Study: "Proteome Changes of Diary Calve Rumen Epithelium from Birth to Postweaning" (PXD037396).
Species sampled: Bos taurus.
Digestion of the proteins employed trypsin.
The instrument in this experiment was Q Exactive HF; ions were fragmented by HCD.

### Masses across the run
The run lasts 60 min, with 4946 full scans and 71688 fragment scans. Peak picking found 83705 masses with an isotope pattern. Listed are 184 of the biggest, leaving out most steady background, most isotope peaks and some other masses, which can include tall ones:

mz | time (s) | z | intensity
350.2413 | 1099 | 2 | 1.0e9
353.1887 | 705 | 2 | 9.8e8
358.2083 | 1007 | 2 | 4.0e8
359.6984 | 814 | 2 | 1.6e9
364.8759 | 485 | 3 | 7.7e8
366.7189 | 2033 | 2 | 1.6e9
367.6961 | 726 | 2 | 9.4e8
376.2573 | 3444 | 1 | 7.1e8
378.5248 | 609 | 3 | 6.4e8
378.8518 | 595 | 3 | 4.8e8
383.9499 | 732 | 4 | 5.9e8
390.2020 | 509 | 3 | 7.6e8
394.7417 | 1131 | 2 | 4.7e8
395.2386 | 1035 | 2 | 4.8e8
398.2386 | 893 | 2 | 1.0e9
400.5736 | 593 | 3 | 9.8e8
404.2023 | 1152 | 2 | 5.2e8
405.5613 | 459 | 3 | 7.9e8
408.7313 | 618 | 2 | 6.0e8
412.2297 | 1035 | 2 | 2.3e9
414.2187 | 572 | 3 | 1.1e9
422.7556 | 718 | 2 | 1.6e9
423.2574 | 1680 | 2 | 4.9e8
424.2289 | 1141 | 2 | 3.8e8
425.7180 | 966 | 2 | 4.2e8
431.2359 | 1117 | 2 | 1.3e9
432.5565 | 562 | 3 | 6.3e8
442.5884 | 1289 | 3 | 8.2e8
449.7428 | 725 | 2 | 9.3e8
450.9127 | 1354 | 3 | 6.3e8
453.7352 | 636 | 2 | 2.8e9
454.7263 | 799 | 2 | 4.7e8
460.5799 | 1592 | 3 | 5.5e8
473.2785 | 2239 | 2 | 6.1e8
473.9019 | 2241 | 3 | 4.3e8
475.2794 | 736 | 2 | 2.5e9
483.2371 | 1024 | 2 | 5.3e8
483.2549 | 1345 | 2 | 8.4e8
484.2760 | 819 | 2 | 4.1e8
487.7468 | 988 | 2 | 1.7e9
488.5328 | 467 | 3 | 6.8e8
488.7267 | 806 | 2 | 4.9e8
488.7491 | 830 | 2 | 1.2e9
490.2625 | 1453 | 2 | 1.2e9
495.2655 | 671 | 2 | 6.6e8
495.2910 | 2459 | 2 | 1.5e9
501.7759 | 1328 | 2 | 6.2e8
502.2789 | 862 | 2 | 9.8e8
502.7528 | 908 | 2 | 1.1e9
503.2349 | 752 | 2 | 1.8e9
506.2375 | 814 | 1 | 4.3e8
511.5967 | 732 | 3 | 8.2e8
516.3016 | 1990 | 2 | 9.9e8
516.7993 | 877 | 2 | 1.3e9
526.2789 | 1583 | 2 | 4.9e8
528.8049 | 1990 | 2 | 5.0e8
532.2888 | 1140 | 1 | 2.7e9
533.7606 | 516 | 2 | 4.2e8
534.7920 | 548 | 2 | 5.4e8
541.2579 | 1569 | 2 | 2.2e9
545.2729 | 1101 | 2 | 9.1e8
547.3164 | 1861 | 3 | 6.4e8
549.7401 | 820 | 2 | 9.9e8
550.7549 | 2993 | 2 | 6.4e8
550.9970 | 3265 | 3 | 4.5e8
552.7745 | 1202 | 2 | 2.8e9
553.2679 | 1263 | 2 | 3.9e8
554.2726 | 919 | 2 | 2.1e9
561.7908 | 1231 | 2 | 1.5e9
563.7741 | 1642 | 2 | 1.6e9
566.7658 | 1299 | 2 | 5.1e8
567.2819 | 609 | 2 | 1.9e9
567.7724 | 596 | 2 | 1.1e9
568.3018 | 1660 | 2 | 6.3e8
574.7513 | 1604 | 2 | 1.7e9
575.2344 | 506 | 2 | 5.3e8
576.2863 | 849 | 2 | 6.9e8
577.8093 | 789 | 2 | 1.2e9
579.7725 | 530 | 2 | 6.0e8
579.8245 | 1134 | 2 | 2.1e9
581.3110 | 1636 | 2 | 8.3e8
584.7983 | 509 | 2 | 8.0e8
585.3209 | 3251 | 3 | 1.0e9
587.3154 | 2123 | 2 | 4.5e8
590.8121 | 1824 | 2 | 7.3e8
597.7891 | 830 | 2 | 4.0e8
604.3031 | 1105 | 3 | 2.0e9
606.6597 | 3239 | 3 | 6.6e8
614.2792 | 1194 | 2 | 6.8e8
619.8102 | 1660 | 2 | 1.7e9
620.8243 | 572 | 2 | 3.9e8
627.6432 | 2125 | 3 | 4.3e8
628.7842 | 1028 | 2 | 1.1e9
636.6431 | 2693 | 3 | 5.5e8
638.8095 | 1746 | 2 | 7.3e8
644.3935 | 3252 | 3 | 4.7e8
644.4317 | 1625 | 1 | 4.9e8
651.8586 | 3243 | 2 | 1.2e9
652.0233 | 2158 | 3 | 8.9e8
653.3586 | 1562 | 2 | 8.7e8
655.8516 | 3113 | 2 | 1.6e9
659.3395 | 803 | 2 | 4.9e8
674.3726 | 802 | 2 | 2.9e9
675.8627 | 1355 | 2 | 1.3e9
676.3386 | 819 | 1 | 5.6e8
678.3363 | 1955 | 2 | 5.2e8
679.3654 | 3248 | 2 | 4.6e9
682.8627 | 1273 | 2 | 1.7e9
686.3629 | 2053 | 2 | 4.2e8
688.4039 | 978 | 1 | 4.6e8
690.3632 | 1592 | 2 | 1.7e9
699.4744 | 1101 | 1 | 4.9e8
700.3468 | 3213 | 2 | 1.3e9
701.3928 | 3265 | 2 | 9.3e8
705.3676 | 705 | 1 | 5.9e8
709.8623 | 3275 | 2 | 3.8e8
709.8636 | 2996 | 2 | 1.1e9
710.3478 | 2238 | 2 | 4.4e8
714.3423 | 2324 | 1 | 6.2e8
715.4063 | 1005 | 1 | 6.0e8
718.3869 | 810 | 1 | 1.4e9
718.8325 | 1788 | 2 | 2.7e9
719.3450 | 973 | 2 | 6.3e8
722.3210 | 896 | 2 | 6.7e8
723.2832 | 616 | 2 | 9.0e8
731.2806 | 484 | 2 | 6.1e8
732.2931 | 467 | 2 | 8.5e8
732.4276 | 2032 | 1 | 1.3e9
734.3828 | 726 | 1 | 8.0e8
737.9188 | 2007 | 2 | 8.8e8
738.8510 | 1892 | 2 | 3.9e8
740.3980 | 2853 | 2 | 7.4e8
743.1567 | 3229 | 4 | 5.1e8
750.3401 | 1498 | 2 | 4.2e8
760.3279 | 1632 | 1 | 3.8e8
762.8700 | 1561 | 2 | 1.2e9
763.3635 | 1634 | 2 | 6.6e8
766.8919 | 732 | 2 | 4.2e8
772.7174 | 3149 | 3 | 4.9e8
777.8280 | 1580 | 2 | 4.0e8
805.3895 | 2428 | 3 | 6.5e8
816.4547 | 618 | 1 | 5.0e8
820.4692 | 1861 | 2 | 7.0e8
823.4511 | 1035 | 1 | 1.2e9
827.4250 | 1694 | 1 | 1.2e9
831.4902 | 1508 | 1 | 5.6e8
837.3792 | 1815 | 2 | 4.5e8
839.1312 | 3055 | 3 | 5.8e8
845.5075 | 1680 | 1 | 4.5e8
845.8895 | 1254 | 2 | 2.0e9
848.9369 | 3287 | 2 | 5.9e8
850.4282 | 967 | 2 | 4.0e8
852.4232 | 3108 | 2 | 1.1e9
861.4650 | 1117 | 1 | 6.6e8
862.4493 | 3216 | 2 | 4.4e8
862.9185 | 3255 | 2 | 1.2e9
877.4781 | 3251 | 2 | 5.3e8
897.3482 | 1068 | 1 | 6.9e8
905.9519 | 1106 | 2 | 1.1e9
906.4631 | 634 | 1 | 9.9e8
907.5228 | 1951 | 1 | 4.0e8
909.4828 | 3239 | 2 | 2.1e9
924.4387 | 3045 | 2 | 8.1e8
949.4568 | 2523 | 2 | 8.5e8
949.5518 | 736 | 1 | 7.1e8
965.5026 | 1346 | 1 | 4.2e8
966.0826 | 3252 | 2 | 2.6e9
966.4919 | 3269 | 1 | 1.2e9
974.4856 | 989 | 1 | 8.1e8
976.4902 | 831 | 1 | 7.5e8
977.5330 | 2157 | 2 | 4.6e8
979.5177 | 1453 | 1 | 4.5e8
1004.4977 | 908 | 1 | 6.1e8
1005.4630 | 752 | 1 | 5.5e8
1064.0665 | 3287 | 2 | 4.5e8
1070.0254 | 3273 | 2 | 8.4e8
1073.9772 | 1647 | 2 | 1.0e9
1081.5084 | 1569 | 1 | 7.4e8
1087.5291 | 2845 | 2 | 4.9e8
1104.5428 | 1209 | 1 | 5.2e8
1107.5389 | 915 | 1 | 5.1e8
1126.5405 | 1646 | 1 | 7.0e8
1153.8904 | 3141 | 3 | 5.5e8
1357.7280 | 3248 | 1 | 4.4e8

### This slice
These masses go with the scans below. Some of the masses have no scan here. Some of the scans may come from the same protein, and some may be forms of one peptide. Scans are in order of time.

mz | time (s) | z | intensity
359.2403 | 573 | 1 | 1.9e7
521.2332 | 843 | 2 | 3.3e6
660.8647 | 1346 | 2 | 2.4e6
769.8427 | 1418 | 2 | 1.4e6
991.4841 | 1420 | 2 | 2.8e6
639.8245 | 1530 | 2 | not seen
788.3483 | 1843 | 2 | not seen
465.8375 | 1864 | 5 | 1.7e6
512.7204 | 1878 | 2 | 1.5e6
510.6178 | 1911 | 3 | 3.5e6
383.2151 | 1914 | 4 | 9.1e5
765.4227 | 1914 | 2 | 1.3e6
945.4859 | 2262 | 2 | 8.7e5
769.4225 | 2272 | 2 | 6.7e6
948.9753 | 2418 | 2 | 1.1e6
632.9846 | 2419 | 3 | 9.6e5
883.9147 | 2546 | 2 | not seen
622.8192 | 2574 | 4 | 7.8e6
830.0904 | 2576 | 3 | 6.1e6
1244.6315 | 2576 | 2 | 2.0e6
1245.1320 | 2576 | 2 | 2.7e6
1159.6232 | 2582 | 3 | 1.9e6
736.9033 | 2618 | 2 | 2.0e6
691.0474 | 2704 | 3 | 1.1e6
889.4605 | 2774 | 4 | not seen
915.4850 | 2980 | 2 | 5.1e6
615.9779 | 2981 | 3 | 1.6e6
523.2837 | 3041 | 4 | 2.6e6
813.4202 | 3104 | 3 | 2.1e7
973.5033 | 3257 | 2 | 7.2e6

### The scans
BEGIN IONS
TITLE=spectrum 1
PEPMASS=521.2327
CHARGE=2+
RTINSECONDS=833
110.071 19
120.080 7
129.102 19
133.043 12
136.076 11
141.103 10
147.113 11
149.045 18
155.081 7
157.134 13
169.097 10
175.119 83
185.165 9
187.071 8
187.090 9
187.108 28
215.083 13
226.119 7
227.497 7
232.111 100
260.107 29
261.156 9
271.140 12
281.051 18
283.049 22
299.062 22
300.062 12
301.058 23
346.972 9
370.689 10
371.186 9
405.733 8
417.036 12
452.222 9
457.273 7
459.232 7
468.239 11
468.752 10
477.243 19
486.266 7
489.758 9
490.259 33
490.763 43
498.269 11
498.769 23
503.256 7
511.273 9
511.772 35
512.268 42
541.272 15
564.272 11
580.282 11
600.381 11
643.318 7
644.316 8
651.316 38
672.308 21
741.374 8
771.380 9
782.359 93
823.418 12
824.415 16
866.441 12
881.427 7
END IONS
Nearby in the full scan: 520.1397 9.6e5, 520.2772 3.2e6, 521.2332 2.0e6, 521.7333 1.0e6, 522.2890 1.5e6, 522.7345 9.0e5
Proposed peptide: C(cam)VMAQYNR 99%
Interpreted peaks: 133.043: a1, 136.076: immonium Y, 175.119: y1, 232.111: a2, 260.107: b2, 452.222: y3, 580.282: y4, 651.316: y5, 782.359: y6, 881.427: y7

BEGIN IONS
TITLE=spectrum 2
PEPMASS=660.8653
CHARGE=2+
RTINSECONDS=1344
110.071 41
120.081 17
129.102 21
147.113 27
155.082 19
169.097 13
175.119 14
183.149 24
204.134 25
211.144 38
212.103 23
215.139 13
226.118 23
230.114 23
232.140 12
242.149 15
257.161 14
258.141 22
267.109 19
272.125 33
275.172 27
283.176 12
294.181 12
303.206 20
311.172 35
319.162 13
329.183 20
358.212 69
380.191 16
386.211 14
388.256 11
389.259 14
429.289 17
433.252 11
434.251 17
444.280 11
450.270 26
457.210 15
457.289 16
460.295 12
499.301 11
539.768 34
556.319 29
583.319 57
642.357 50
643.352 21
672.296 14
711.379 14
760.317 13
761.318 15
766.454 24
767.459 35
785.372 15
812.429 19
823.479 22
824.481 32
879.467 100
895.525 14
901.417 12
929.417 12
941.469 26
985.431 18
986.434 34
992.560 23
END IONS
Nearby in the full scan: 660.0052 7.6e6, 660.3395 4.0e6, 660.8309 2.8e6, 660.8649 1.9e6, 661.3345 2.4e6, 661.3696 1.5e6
Proposed peptide: GATVLPAGAPGAGPGK 99%
Interpreted peaks: 129.102: y1-H2O, 147.113: y1, 204.134: y2, 212.103: b3-H2O, 226.118: internal PAG, 230.114: b3, 283.176: y3-H2O, 311.172: b4-H2O, 329.183: b4, 358.212: y4, 380.191: internal PGAGP, 583.319: y7, 711.379: y9, 879.467: y11, 992.560: y12
Apparently also in the isolation window: SGDRGETGPAGPAGPIGPVGAR [z=3] - 175.119: y1, 499.301: y5, 556.319: y6, 760.317: b8, 766.454: y8, 823.479: y9, 985.431: b11

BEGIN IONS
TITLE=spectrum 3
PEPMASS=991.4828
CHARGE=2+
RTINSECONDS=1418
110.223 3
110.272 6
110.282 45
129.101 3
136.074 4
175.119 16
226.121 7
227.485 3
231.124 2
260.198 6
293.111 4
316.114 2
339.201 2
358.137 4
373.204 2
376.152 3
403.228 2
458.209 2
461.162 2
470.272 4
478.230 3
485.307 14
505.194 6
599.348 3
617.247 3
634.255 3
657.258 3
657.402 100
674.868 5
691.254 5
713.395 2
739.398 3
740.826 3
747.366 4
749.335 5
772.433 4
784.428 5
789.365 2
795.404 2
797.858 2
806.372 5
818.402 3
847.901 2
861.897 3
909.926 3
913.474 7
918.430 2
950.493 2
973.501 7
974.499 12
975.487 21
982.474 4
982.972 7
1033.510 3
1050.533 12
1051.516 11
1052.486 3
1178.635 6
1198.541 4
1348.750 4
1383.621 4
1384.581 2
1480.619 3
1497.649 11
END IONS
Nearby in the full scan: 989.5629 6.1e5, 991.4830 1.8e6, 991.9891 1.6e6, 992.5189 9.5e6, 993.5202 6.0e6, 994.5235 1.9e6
Proposed peptide: (pyro)-QTYEEGLKHEANNPQLK 99%
Interpreted peaks: 129.101: y1-H2O, 136.074: immonium Y, 260.198: y2, 316.114: internal EEG, 339.201: internal PQL, 358.137: b3-H2O, 376.152: b3, 458.209: b8-NH3++, 485.307: y4, 505.194: b4, 599.348: y5, 674.868: y12++, 691.254: b6, 713.395: y6, 739.398: y13++, 740.826: b13-NH3++, 749.335: b13++, 784.428: y7, 795.404: y14-NH3++, 797.858: b14++, 861.897: b15++, 909.926: b16-NH3++, 913.474: y8, 918.430: b16++, 982.474: parent-H2O++, 982.972: parent-NH3++, 1033.510: y9-NH3, 1050.533: y9, 1052.486: b9-NH3, 1178.635: y10, 1198.541: b10, 1348.750: y12, 1383.621: b12, 1480.619: b13-NH3, 1497.649: b13

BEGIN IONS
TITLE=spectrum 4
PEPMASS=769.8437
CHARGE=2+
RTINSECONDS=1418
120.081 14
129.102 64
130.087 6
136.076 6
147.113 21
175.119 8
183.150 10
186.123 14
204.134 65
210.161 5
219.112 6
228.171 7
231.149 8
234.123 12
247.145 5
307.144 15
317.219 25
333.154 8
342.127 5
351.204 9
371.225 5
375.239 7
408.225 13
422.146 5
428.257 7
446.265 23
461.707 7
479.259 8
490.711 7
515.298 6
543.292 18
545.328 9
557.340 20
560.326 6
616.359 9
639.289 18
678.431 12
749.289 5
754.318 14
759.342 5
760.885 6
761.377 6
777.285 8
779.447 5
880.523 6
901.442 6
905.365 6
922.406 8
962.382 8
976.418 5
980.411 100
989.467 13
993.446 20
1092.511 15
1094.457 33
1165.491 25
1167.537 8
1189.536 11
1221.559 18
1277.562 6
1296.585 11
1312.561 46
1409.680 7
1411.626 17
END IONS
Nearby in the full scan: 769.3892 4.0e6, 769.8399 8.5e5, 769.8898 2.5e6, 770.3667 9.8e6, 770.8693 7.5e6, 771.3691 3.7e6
Proposed peptide: NFC(cam)QGDSGGPLVC(cam)K 90%
Interpreted peaks: 120.081: immonium F, 129.102: y1-H2O, 130.087: y1-NH3, 147.113: y1, 234.123: a2, 307.144: y2, 422.146: b3, 616.359: y5, 639.289: y12++, 989.467: y10, 1277.562: y12
Apparently also in the isolation window: KIENC(cam)NYAVELGK [z=2] - 204.134: y2, 317.219: y3, 446.265: y4, 545.328: y5, 759.342: b6, 922.406: b7, 993.446: b8, 1092.511: b9, 1221.559: b10, 1296.585: y11, 1409.680: y12

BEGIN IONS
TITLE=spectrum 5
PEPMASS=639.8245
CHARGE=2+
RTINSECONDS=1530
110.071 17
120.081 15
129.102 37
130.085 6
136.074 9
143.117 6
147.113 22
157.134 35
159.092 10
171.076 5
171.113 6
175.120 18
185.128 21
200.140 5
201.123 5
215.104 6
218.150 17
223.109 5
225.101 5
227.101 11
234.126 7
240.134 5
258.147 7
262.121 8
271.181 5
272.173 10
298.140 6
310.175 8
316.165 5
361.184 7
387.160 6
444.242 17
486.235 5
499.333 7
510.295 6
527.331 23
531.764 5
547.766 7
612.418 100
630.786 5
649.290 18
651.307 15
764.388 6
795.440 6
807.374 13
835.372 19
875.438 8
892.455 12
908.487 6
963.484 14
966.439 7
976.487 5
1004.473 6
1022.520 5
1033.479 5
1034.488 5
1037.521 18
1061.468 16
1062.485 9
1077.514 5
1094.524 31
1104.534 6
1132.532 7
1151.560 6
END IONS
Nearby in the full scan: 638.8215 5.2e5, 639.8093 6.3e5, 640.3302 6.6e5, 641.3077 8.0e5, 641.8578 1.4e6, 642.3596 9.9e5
Proposed peptide: AIMAQLPQEQK + a sodium ion in place of a proton (+21.982 Da) (site open) 90%
Interpreted peaks: 129.102: y1-H2O, 130.085: y1-NH3, 147.113: y1, 157.134: a2, 185.128: b2, 258.147: y2-NH3, 316.165: b3, 547.766: y9++, 651.307: y5, 764.388: y6, 892.455: y7, 963.484: y8, 976.487: a9, 1004.473: b9, 1077.514: y9-NH3, 1094.524: y9, 1132.532: b10

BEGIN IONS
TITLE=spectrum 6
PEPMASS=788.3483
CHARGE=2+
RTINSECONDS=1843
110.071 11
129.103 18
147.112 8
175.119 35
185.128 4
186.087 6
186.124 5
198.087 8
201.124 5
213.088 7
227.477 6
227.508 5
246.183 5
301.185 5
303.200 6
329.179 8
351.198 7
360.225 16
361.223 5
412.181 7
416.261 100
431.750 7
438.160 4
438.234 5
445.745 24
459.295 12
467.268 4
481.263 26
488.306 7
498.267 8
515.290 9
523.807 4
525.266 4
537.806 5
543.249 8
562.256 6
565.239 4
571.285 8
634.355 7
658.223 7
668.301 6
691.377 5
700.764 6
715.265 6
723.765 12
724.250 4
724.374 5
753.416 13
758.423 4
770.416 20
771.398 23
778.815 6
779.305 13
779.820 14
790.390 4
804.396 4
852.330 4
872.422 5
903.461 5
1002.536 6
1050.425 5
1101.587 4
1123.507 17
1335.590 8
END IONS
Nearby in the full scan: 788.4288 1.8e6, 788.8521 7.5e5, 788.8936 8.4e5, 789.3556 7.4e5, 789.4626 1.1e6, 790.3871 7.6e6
Proposed peptide: NVSDADIDEGLYSR + a sodium ion in place of a proton (+21.982 Da) (site open) 25%; alternatively something else 75%
Interpreted peaks: 175.119: y1, 186.124: a2, 438.160: b4, 724.374: y6, 779.820: parent-NH3++, 852.330: b8

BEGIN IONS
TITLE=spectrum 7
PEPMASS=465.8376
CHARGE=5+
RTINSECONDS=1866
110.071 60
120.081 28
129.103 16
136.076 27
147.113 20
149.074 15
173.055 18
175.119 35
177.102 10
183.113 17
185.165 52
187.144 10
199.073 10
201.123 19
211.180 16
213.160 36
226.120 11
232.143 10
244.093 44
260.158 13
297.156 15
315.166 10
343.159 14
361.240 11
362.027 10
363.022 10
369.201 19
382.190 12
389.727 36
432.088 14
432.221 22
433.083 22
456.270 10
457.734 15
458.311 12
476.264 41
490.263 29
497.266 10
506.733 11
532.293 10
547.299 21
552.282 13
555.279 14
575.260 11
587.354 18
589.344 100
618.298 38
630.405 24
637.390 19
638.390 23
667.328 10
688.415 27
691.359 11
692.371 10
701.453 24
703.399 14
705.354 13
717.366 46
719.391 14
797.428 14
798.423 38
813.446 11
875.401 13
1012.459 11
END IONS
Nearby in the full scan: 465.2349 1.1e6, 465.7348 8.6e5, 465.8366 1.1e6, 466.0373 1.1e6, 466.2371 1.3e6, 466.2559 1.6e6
Proposed peptide: PAQLHIGFQALHHFC(cam)AQHGR 99%
Interpreted peaks: 110.071: immonium H, 120.081: immonium F, 175.119: y1, 232.143: y2, 297.156: b3, 369.201: y3, 432.221: y18^5, 497.266: y4, 506.733: y8++, 532.293: b10++, 547.299: b5, 575.260: y9++, 667.328: y11++, 717.366: b13-NH3++, 875.401: y7, 1012.459: y8

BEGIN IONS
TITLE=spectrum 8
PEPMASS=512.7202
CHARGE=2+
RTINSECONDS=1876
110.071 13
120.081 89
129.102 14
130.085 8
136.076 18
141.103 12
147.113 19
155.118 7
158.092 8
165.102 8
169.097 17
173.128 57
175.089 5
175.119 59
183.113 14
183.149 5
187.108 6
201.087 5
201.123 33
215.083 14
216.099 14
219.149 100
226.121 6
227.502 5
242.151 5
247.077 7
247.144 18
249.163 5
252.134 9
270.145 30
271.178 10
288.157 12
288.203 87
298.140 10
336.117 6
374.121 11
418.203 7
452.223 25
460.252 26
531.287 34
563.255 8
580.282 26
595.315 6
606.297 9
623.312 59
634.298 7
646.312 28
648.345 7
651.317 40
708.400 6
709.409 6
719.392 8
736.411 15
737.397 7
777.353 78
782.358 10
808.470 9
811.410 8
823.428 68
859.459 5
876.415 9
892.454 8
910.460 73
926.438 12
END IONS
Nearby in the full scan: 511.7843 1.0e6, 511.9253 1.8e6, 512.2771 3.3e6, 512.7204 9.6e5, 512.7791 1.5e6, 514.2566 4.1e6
Against scan 1, the neutral mass is about 17.03 Da lighter. Shared peaks include scan 1's y1, y3, y4, y5 and y6.
Proposed peptide: C(pyrocam)VMAQYNR 75%; alternatively something else 25%
Interpreted peaks: 136.076: immonium Y, 158.092: y1-NH3, 175.119: y1, 215.083: a2, 374.121: b3, 452.223: y3, 563.255: y4-NH3, 580.282: y4, 634.298: y5-NH3, 651.317: y5, 782.358: y6

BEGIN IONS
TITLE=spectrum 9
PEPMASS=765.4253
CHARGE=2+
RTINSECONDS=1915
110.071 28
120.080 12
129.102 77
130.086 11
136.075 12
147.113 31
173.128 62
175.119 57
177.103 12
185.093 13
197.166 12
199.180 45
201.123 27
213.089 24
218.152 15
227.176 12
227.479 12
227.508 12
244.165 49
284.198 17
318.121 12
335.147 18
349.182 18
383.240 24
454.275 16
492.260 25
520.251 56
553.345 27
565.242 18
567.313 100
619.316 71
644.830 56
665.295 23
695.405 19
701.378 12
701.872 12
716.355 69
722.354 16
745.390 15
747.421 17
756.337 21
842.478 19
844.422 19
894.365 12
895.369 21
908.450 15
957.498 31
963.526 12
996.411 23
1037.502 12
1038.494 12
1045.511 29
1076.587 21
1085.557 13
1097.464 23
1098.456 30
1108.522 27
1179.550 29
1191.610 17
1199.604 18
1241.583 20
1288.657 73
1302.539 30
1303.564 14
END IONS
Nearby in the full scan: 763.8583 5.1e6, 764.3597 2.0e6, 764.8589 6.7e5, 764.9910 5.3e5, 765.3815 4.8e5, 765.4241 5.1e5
Proposed peptide: KLPDSFFKPPEPK 99%
Interpreted peaks: 120.080: immonium F, 129.102: y1-H2O, 130.086: y1-NH3, 147.113: y1, 244.165: y2, 567.313: y5, 644.830: y11++, 695.405: y6, 701.378: y12++, 722.354: internal PDSFFK, 842.478: y7, 963.526: b8, 1076.587: y9, 1191.610: y10, 1288.657: y11

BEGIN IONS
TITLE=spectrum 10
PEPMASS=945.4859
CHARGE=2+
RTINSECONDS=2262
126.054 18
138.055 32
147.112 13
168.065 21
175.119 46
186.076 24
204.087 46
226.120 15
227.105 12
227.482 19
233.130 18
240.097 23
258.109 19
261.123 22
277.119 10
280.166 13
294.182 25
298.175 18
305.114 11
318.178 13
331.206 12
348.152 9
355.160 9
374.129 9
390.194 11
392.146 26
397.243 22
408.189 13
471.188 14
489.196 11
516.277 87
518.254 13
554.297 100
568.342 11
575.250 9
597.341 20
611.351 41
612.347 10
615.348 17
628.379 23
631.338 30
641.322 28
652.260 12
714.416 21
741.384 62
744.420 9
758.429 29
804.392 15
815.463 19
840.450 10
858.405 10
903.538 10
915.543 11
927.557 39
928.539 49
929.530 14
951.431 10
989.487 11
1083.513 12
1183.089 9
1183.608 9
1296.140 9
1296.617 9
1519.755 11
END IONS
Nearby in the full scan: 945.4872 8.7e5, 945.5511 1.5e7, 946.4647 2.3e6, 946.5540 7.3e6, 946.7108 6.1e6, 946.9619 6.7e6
Proposed peptide: EQLDSSNSTIAILQNEK 90%
Interpreted peaks: 147.112: y1, 240.097: b2-H2O, 258.109: b2, 390.194: y3, 518.254: y4, 631.338: y5, 744.420: y6, 815.463: y7, 928.539: y8, 1519.755: y14

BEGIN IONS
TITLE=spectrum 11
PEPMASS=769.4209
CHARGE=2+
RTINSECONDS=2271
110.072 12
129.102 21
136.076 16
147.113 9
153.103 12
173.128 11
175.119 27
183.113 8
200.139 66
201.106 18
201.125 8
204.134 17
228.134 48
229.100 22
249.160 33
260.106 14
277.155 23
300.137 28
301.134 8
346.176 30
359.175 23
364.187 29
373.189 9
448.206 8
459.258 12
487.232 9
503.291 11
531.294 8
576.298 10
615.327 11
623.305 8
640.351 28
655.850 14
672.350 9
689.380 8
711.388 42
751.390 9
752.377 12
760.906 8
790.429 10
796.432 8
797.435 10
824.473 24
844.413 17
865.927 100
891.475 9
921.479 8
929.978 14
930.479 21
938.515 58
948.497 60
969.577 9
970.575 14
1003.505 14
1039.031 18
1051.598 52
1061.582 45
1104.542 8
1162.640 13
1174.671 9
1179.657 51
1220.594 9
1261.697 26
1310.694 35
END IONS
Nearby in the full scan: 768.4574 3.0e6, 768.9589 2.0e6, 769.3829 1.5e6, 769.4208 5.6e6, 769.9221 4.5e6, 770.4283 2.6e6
Proposed peptide: NLMQLNLAHNTLR 99%
Interpreted peaks: 110.072: immonium H, 175.119: y1, 200.139: a2, 228.134: b2, 359.175: b3, 373.189: internal LMQ, 487.232: b4, 503.291: y4, 640.351: y5, 655.850: y11++, 711.388: y6, 760.906: parent-NH3++, 824.473: y7, 921.479: y8-NH3, 938.515: y8, 1051.598: y9, 1162.640: y10-NH3, 1179.657: y10, 1310.694: y11

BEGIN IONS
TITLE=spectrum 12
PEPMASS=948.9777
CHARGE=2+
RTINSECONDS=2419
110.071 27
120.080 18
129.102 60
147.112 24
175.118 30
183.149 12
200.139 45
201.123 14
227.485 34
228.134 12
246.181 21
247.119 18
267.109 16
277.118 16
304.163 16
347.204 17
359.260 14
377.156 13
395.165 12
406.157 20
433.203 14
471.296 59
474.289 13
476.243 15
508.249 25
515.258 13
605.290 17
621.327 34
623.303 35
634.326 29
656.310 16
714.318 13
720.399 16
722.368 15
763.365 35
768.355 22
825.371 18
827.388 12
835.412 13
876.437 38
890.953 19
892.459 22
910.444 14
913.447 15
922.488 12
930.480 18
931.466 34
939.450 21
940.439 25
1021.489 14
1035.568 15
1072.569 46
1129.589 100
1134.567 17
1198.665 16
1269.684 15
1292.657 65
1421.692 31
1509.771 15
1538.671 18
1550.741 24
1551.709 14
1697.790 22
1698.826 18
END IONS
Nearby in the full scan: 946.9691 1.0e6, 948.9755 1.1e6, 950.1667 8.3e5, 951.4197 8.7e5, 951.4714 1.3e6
Proposed peptide: AKFEEYGPVIEC(cam)DIVK 99%
Interpreted peaks: 120.080: immonium F, 129.102: y1-H2O, 147.112: y1, 200.139: b2, 246.181: y2, 277.118: internal FE, 347.204: b3, 359.260: y3, 406.157: internal FEE, 474.289: y4, 476.243: b4, 605.290: b5, 623.303: b11-H2O++, 634.326: y5, 763.365: y6, 768.355: b6, 825.371: b7, 876.437: y7, 913.447: y15++, 940.439: parent-NH3++, 1021.489: b9, 1072.569: y9, 1129.589: y10, 1134.567: b10, 1292.657: y11, 1421.692: y12, 1538.671: b13, 1550.741: y13, 1697.790: y14

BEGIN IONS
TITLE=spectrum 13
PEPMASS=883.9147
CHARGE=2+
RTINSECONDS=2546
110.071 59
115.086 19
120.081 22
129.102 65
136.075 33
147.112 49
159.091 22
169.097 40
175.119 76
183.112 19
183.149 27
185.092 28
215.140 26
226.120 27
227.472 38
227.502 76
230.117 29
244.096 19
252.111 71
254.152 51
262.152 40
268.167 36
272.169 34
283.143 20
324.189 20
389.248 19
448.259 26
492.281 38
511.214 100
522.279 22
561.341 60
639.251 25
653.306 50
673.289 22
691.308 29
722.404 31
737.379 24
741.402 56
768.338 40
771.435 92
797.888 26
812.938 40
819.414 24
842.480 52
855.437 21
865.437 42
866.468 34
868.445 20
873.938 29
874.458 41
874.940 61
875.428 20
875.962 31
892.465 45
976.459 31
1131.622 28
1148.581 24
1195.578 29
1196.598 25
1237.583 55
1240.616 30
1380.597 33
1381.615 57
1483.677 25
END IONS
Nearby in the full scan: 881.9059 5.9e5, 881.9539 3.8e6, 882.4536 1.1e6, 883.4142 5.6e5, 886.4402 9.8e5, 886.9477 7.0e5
Proposed peptide: no reliable match

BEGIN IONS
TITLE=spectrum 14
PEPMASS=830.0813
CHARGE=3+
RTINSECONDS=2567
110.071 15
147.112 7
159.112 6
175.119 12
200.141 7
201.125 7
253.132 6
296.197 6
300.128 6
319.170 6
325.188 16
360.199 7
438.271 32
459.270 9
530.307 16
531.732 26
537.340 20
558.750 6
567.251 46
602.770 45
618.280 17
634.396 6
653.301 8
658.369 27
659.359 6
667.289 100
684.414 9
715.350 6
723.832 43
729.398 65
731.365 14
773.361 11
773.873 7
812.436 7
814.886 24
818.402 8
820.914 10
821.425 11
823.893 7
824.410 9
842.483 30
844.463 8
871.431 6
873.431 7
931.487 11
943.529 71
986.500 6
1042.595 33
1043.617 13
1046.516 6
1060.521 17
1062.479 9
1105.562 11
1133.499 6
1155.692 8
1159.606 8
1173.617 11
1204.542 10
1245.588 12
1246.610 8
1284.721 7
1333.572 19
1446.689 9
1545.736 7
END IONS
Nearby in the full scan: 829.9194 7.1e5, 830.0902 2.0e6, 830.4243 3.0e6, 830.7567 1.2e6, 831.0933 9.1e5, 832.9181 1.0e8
Proposed peptide: SPRPHNEEDAAELVTIAQAVNAR 90%
Interpreted peaks: 110.071: immonium H, 175.119: y1, 201.125: internal VT, 360.199: y3, 459.270: y4, 530.307: y5, 531.732: b9++, 567.251: b10++, 602.770: b11++, 658.369: y6, 667.289: b12++, 723.832: b13++, 729.398: y7, 773.361: b14++, 814.886: b15-H2O++, 818.402: b7, 823.893: b15++, 824.410: parent-NH3+++, 842.483: y8, 871.431: b16-H2O++, 943.529: y9, 1042.595: y10, 1062.479: b9, 1133.499: b10, 1155.692: y11, 1204.542: b11, 1284.721: y12, 1333.572: b12, 1545.736: b14

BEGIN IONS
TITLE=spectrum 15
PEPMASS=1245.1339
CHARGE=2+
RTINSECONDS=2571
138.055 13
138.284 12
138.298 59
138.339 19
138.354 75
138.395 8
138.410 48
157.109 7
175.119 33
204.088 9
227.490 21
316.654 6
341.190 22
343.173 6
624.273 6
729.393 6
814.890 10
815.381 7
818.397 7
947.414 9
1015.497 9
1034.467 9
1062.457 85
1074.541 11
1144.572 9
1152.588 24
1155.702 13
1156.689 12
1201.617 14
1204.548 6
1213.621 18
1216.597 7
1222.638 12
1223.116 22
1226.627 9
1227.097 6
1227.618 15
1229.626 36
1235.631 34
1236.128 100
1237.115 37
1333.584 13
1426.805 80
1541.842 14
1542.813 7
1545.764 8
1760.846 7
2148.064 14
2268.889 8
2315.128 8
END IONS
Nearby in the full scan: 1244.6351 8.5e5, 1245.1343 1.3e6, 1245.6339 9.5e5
Proposed peptide: SPRPHNEEDAAELVTIAQAVNAR picked at isotope +1 90%
Interpreted peaks: 157.109: y1-H2O, 175.119: y1, 341.190: b3, 343.173: y3-NH3, 729.393: y7, 814.890: b15-H2O++, 815.381: b15-NH3++, 818.397: b7, 947.414: b8, 1015.497: b19++, 1034.467: a9, 1062.457: b9, 1074.541: y20++, 1152.588: y21++, 1155.702: y11, 1204.548: b11, 1235.631: parent-H2O++, 1236.128: parent-NH3++, 1333.584: b12, 1426.805: y14, 1541.842: y15, 2148.064: y20

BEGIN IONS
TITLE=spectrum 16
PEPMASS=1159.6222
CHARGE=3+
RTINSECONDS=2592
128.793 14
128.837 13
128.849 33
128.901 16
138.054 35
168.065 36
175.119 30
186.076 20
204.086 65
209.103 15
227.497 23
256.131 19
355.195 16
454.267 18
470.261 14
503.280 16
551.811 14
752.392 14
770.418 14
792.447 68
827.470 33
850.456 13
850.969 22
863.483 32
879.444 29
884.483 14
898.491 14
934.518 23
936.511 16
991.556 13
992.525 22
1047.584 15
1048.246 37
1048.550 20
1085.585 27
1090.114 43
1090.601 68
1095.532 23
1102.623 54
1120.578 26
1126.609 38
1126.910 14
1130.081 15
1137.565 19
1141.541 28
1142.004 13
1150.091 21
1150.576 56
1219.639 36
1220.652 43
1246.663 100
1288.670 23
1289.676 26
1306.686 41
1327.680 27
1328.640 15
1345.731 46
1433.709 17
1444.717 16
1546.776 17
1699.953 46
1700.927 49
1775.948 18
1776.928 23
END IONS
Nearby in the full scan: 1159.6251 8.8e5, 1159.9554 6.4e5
Proposed peptide: AHSSPASLQLGAVSPGTLTPTGVVSGPAAAPAAQHLR picked at isotope +2 90%
Interpreted peaks: 175.119: y1, 209.103: b2, 256.131: internal SPA, 355.195: internal AVSP, 454.267: internal PTGVV, 470.261: internal PGTLT, 503.280: y10++, 551.811: y11++, 792.447: y7, 850.456: y18++, 863.483: y8, 879.444: b9, 934.518: y9, 992.525: b10, 1085.585: y11-NH3, 1102.623: y11, 1120.578: b12, 1150.091: b25-NH3++, 1219.639: b13, 1220.652: b13 M+1, 1246.663: y13, 1288.670: b14-H2O, 1289.676: b14-H2O M+1, 1306.686: b14, 1345.731: y14, 1699.953: y18, 1775.948: b19

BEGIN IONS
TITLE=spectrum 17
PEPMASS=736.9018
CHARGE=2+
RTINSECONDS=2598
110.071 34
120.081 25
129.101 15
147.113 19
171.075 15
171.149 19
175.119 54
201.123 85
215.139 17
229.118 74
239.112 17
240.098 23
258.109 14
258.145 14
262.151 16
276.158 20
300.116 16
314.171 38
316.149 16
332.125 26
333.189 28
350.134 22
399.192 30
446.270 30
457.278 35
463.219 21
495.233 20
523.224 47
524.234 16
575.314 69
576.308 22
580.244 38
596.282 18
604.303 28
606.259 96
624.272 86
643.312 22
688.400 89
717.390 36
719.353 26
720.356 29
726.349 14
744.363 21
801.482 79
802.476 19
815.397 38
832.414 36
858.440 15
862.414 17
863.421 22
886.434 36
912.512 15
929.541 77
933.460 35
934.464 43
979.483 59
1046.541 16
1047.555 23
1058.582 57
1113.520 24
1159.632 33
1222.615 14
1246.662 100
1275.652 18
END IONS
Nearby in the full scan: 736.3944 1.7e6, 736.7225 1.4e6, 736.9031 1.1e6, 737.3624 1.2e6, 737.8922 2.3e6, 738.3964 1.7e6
Proposed peptide: VVDLLATDADVVSR 90%
Interpreted peaks: 171.149: a2, 175.119: y1, 262.151: y2, 314.171: b3, 575.314: y5, 933.460: y9, 1046.541: y10, 1159.632: y11

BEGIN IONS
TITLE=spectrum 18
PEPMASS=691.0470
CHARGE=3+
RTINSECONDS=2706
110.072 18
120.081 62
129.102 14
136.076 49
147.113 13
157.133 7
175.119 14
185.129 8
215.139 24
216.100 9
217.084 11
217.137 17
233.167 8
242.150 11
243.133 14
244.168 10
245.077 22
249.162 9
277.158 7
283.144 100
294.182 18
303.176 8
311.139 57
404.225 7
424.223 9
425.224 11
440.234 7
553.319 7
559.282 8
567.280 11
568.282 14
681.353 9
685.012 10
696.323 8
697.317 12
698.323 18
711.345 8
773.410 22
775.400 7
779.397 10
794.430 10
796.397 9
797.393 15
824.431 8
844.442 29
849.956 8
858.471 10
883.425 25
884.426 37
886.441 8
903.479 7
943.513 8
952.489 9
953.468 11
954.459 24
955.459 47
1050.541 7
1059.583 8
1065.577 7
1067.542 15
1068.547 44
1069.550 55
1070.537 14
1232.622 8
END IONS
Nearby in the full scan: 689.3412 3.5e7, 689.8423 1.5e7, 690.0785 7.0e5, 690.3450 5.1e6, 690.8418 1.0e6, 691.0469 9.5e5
Proposed peptide: ELLQSQLAEKDSLIENLK 90%
Interpreted peaks: 129.102: y1-H2O, 147.113: y1, 215.139: a2, 243.133: b2, 681.353: b6-H2O, 794.430: y14++, 849.956: y15-NH3++, 858.471: y15++, 1059.583: y9

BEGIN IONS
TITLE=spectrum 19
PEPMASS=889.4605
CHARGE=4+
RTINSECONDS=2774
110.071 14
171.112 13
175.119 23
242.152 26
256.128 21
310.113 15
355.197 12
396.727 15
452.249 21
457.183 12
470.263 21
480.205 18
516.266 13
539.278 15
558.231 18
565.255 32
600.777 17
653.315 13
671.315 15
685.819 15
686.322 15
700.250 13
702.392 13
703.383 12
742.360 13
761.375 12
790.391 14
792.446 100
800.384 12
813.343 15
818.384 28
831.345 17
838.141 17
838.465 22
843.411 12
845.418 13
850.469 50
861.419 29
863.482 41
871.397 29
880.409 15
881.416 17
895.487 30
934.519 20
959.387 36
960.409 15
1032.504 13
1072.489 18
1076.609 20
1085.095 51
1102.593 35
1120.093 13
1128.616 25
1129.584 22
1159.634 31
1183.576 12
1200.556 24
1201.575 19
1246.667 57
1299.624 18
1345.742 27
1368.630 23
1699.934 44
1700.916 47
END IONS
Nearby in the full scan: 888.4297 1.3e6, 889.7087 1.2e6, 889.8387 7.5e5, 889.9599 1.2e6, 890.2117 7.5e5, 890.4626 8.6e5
Proposed peptide: AHSS(ph)PASLQLGAVSPGTLTPTGVVSGPAAAPAAQHLR 60%; alternatively AHS(ph)SPASLQLGAVSPGTLTPTGVVSGPAAAPAAQHLR 25%
Interpreted peaks (first sequence): 110.071: immonium H, 171.112: internal LG, 175.119: y1, 242.152: internal LQ, 256.128: internal PAS, 355.197: internal AVSP, 396.727: y7++, 470.263: internal PGTLT, 480.205: b9++, 516.266: b11-H3PO4++, 565.255: b11++, 600.777: b12++, 700.250: b7-H2O, 742.360: b15++, 792.446: y7, 813.343: b8-H2O, 831.345: b8, 850.469: y18++, 861.419: b9-H3PO4, 863.482: y8, 934.519: y9, 959.387: b9, 1072.489: b10, 1085.095: y23++, 1102.593: y11, 1120.093: y24-NH3++, 1128.616: y24++, 1159.634: y12, 1200.556: b12, 1246.667: y13, 1299.624: b13, 1345.742: y14, 1368.630: b14-H2O, 1699.934: y18

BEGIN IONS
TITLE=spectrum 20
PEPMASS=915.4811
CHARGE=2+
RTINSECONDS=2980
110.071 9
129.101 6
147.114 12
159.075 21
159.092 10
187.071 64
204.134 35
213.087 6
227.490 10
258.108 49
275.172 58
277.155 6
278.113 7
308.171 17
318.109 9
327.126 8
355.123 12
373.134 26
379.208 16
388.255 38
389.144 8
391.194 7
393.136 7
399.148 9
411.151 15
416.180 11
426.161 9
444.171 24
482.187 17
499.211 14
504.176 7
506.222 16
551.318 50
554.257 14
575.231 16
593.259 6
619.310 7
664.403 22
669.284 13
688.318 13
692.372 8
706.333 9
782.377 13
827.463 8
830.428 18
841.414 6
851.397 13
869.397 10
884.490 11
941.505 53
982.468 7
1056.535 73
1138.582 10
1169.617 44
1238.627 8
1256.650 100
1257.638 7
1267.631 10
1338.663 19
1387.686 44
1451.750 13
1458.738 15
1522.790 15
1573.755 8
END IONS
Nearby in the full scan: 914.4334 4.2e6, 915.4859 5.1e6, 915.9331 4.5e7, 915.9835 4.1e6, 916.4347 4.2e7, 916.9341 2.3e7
Proposed peptide: VAHALAEGLGVIAC(cam)IGEK with a sodium ion in place of a proton (+21.982 Da); the site is not settled 40%; alternatively something else 60%
Interpreted peaks: 110.071: immonium H, 129.101: y1-H2O, 147.114: y1, 308.171: b3, 379.208: b4, 692.372: b7, 830.428: y16++, 1138.582: y11, 1267.631: y12, 1338.663: y13, 1451.750: y14, 1522.790: y15

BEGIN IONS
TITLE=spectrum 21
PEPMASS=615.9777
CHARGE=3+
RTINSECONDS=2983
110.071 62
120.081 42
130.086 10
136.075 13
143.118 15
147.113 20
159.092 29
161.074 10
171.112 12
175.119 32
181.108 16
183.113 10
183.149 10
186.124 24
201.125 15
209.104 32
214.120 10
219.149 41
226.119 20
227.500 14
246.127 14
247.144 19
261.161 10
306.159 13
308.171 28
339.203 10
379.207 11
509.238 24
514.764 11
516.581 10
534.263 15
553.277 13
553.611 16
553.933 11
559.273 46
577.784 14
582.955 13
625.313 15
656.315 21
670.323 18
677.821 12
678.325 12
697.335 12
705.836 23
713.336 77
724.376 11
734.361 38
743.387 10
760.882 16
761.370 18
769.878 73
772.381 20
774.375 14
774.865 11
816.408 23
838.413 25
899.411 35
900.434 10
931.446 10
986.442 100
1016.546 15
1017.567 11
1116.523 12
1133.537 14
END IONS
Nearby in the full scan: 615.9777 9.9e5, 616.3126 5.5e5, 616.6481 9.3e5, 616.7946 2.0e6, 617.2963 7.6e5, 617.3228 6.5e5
Proposed peptide: unidentified

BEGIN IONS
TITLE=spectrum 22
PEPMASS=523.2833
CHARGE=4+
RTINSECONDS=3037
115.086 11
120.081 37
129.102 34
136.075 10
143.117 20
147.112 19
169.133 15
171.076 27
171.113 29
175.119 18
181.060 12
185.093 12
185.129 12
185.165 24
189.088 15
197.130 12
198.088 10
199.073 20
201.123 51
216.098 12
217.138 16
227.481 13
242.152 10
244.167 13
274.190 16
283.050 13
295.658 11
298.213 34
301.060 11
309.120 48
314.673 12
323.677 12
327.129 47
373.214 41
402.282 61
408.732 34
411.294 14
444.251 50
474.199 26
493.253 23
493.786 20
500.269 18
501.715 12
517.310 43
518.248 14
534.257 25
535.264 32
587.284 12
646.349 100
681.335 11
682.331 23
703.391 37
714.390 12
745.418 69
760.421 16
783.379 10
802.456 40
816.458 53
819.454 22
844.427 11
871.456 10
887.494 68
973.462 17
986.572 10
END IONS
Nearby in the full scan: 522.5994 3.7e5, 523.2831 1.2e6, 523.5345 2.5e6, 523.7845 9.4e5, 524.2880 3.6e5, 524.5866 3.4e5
Proposed peptide: ESQFLKEELVAAVEDVRK 90%
Interpreted peaks: 120.081: immonium F, 129.102: y1-H2O, 143.117: internal VA-CO, 147.112: y1, 171.113: internal VA, 189.088: a2, 198.088: internal SQ-H2O, 199.073: b2-H2O, 216.098: internal SQ, 242.152: internal VAA, 314.673: y5-H2O++, 323.677: y5++, 327.129: b3-H2O, 373.214: y6++, 402.282: y3, 408.732: y7++, 444.251: y8++, 474.199: b4-H2O, 493.786: y9++, 500.269: internal LKEE, 517.310: y4, 587.284: b5-H2O, 646.349: y5, 745.418: y6, 816.458: y7, 844.427: b7-H2O, 887.494: y8, 973.462: b8-H2O, 986.572: y9

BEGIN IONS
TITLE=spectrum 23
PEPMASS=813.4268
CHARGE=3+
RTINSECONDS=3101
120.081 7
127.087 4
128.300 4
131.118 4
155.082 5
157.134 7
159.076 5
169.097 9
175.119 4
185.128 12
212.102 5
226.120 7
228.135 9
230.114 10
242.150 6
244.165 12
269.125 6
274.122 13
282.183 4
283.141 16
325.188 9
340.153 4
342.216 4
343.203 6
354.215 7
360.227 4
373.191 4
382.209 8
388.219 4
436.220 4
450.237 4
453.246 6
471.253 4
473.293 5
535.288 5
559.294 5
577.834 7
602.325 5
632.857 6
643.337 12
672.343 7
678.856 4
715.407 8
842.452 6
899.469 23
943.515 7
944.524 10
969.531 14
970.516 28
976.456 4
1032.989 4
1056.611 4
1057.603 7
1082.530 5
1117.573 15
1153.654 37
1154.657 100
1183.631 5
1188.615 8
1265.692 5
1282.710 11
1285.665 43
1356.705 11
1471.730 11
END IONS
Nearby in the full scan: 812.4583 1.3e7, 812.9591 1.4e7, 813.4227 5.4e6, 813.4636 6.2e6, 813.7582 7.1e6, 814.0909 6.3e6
Proposed peptide: GPQVSSALNLDAPAFAGGLHFSGPK 75%; alternatively something else 25%
Interpreted peaks: 120.081: immonium F, 127.087: a2, 155.082: b2, 228.135: internal GGL, 244.165: y2, 283.141: b3, 325.188: internal PQV, 354.215: a4, 382.209: b4, 388.219: y4, 450.237: y9++, 535.288: y5, 559.294: y11++, 643.337: y13++, 672.343: y6, 678.856: y14++, 842.452: y8, 899.469: y9, 970.516: y10, 1117.573: y11, 1188.615: y12, 1285.665: y13, 1356.705: y14, 1471.730: y15

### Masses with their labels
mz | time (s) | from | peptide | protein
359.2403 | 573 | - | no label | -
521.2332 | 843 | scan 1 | C(cam)VMAQYNR | STIP1
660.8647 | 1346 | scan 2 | GATVLPAGAPGAGPGK | OSBP
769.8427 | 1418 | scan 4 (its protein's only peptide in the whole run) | NFC(cam)QGDSGGPLVC(cam)K | TPSB1 (rests on one peptide)
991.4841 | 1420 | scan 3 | (pyro)-QTYEEGLKHEANNPQLK | STIP1
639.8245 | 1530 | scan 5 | AIMAQLPQEQK, carrying a sodium ion in place of a proton (+21.982 Da) at an undetermined site | CTNNA1
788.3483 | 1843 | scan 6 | NVSDADIDEGLYSR with a sodium ion in place of a proton (+21.982 Da); the site is not settled (only a guess) | UBA1, if the peptide is right
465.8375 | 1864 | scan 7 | PAQLHIGFQALHHFC(cam)AQHGR | UBA1
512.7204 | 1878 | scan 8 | C(pyrocam)VMAQYNR (uncertain) | STIP1, if the peptide is right
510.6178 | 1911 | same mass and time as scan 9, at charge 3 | KLPDSFFKPPEPK | YAP1
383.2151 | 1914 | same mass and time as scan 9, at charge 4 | KLPDSFFKPPEPK | YAP1
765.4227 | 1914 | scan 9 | KLPDSFFKPPEPK | YAP1
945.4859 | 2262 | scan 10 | EQLDSSNSTIAILQNEK | USO1
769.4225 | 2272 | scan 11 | NLMQLNLAHNTLR | PRELP
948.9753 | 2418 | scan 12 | AKFEEYGPVIEC(cam)DIVK | RBM4
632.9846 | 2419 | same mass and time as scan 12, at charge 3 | AKFEEYGPVIEC(cam)DIVK | RBM4
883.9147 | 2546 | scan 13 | no label | -
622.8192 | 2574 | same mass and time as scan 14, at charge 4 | SPRPHNEEDAAELVTIAQAVNAR | UBA1
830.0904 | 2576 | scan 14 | SPRPHNEEDAAELVTIAQAVNAR | UBA1
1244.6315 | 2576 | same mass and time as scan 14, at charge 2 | SPRPHNEEDAAELVTIAQAVNAR | UBA1
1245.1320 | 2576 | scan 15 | SPRPHNEEDAAELVTIAQAVNAR picked at isotope +1 | UBA1
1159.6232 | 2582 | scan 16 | AHSSPASLQLGAVSPGTLTPTGVVSGPAAAPAAQHLR picked at isotope +2 | YAP1
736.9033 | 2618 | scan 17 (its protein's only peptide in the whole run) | VVDLLATDADVVSR | ADSS1 (rests on one peptide)
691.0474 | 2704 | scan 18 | ELLQSQLAEKDSLIENLK | USO1
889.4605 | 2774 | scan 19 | AHSS(ph)PASLQLGAVSPGTLTPTGVVSGPAAAPAAQHLR (site uncertain) | YAP1
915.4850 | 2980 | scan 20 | VAHALAEGLGVIAC(cam)IGEK and a sodium ion in place of a proton (+21.982 Da), position not fixed by the fragments (only a guess) | TPI1, if the peptide is right
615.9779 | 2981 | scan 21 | no label | -
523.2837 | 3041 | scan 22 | ESQFLKEELVAAVEDVRK | CTNNA1
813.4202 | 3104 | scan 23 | GPQVSSALNLDAPAFAGGLHFSGPK (uncertain) | -
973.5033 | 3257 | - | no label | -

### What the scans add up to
- Scans 1 and 3: 2 peptides of Stress-induced-phosphoprotein 1 (STIP1, Q3ZBZ8). These scans cover residues 93-109 and 471-478 of its 543 residues. Scan 8 may belong here too.
- Scans 5 and 22: 2 peptides of Catenin alpha-1 (CTNNA1, Q3MHM6). These scans cover residues 82-99 and 671-681 of its 906 residues.
- Scans 7, 14 and 15: 2 peptides of Ubiquitin-like modifier-activating enzyme 1 (UBA1, A3KMV5). These scans cover residues 326-368 of its 1058 residues. Scan 6 may belong here too.
- Scans 9, 16 and 19: 2 peptides of Transcriptional coactivator YAP1 (YAP1, F1MK73). These scans cover residues 89-101 and 124-160 of its 509 residues.
- Scans 10 and 18: 2 peptides of General vesicular transport factor p115 (USO1, P41541). These scans cover residues 747-764 and 875-891 of its 961 residues.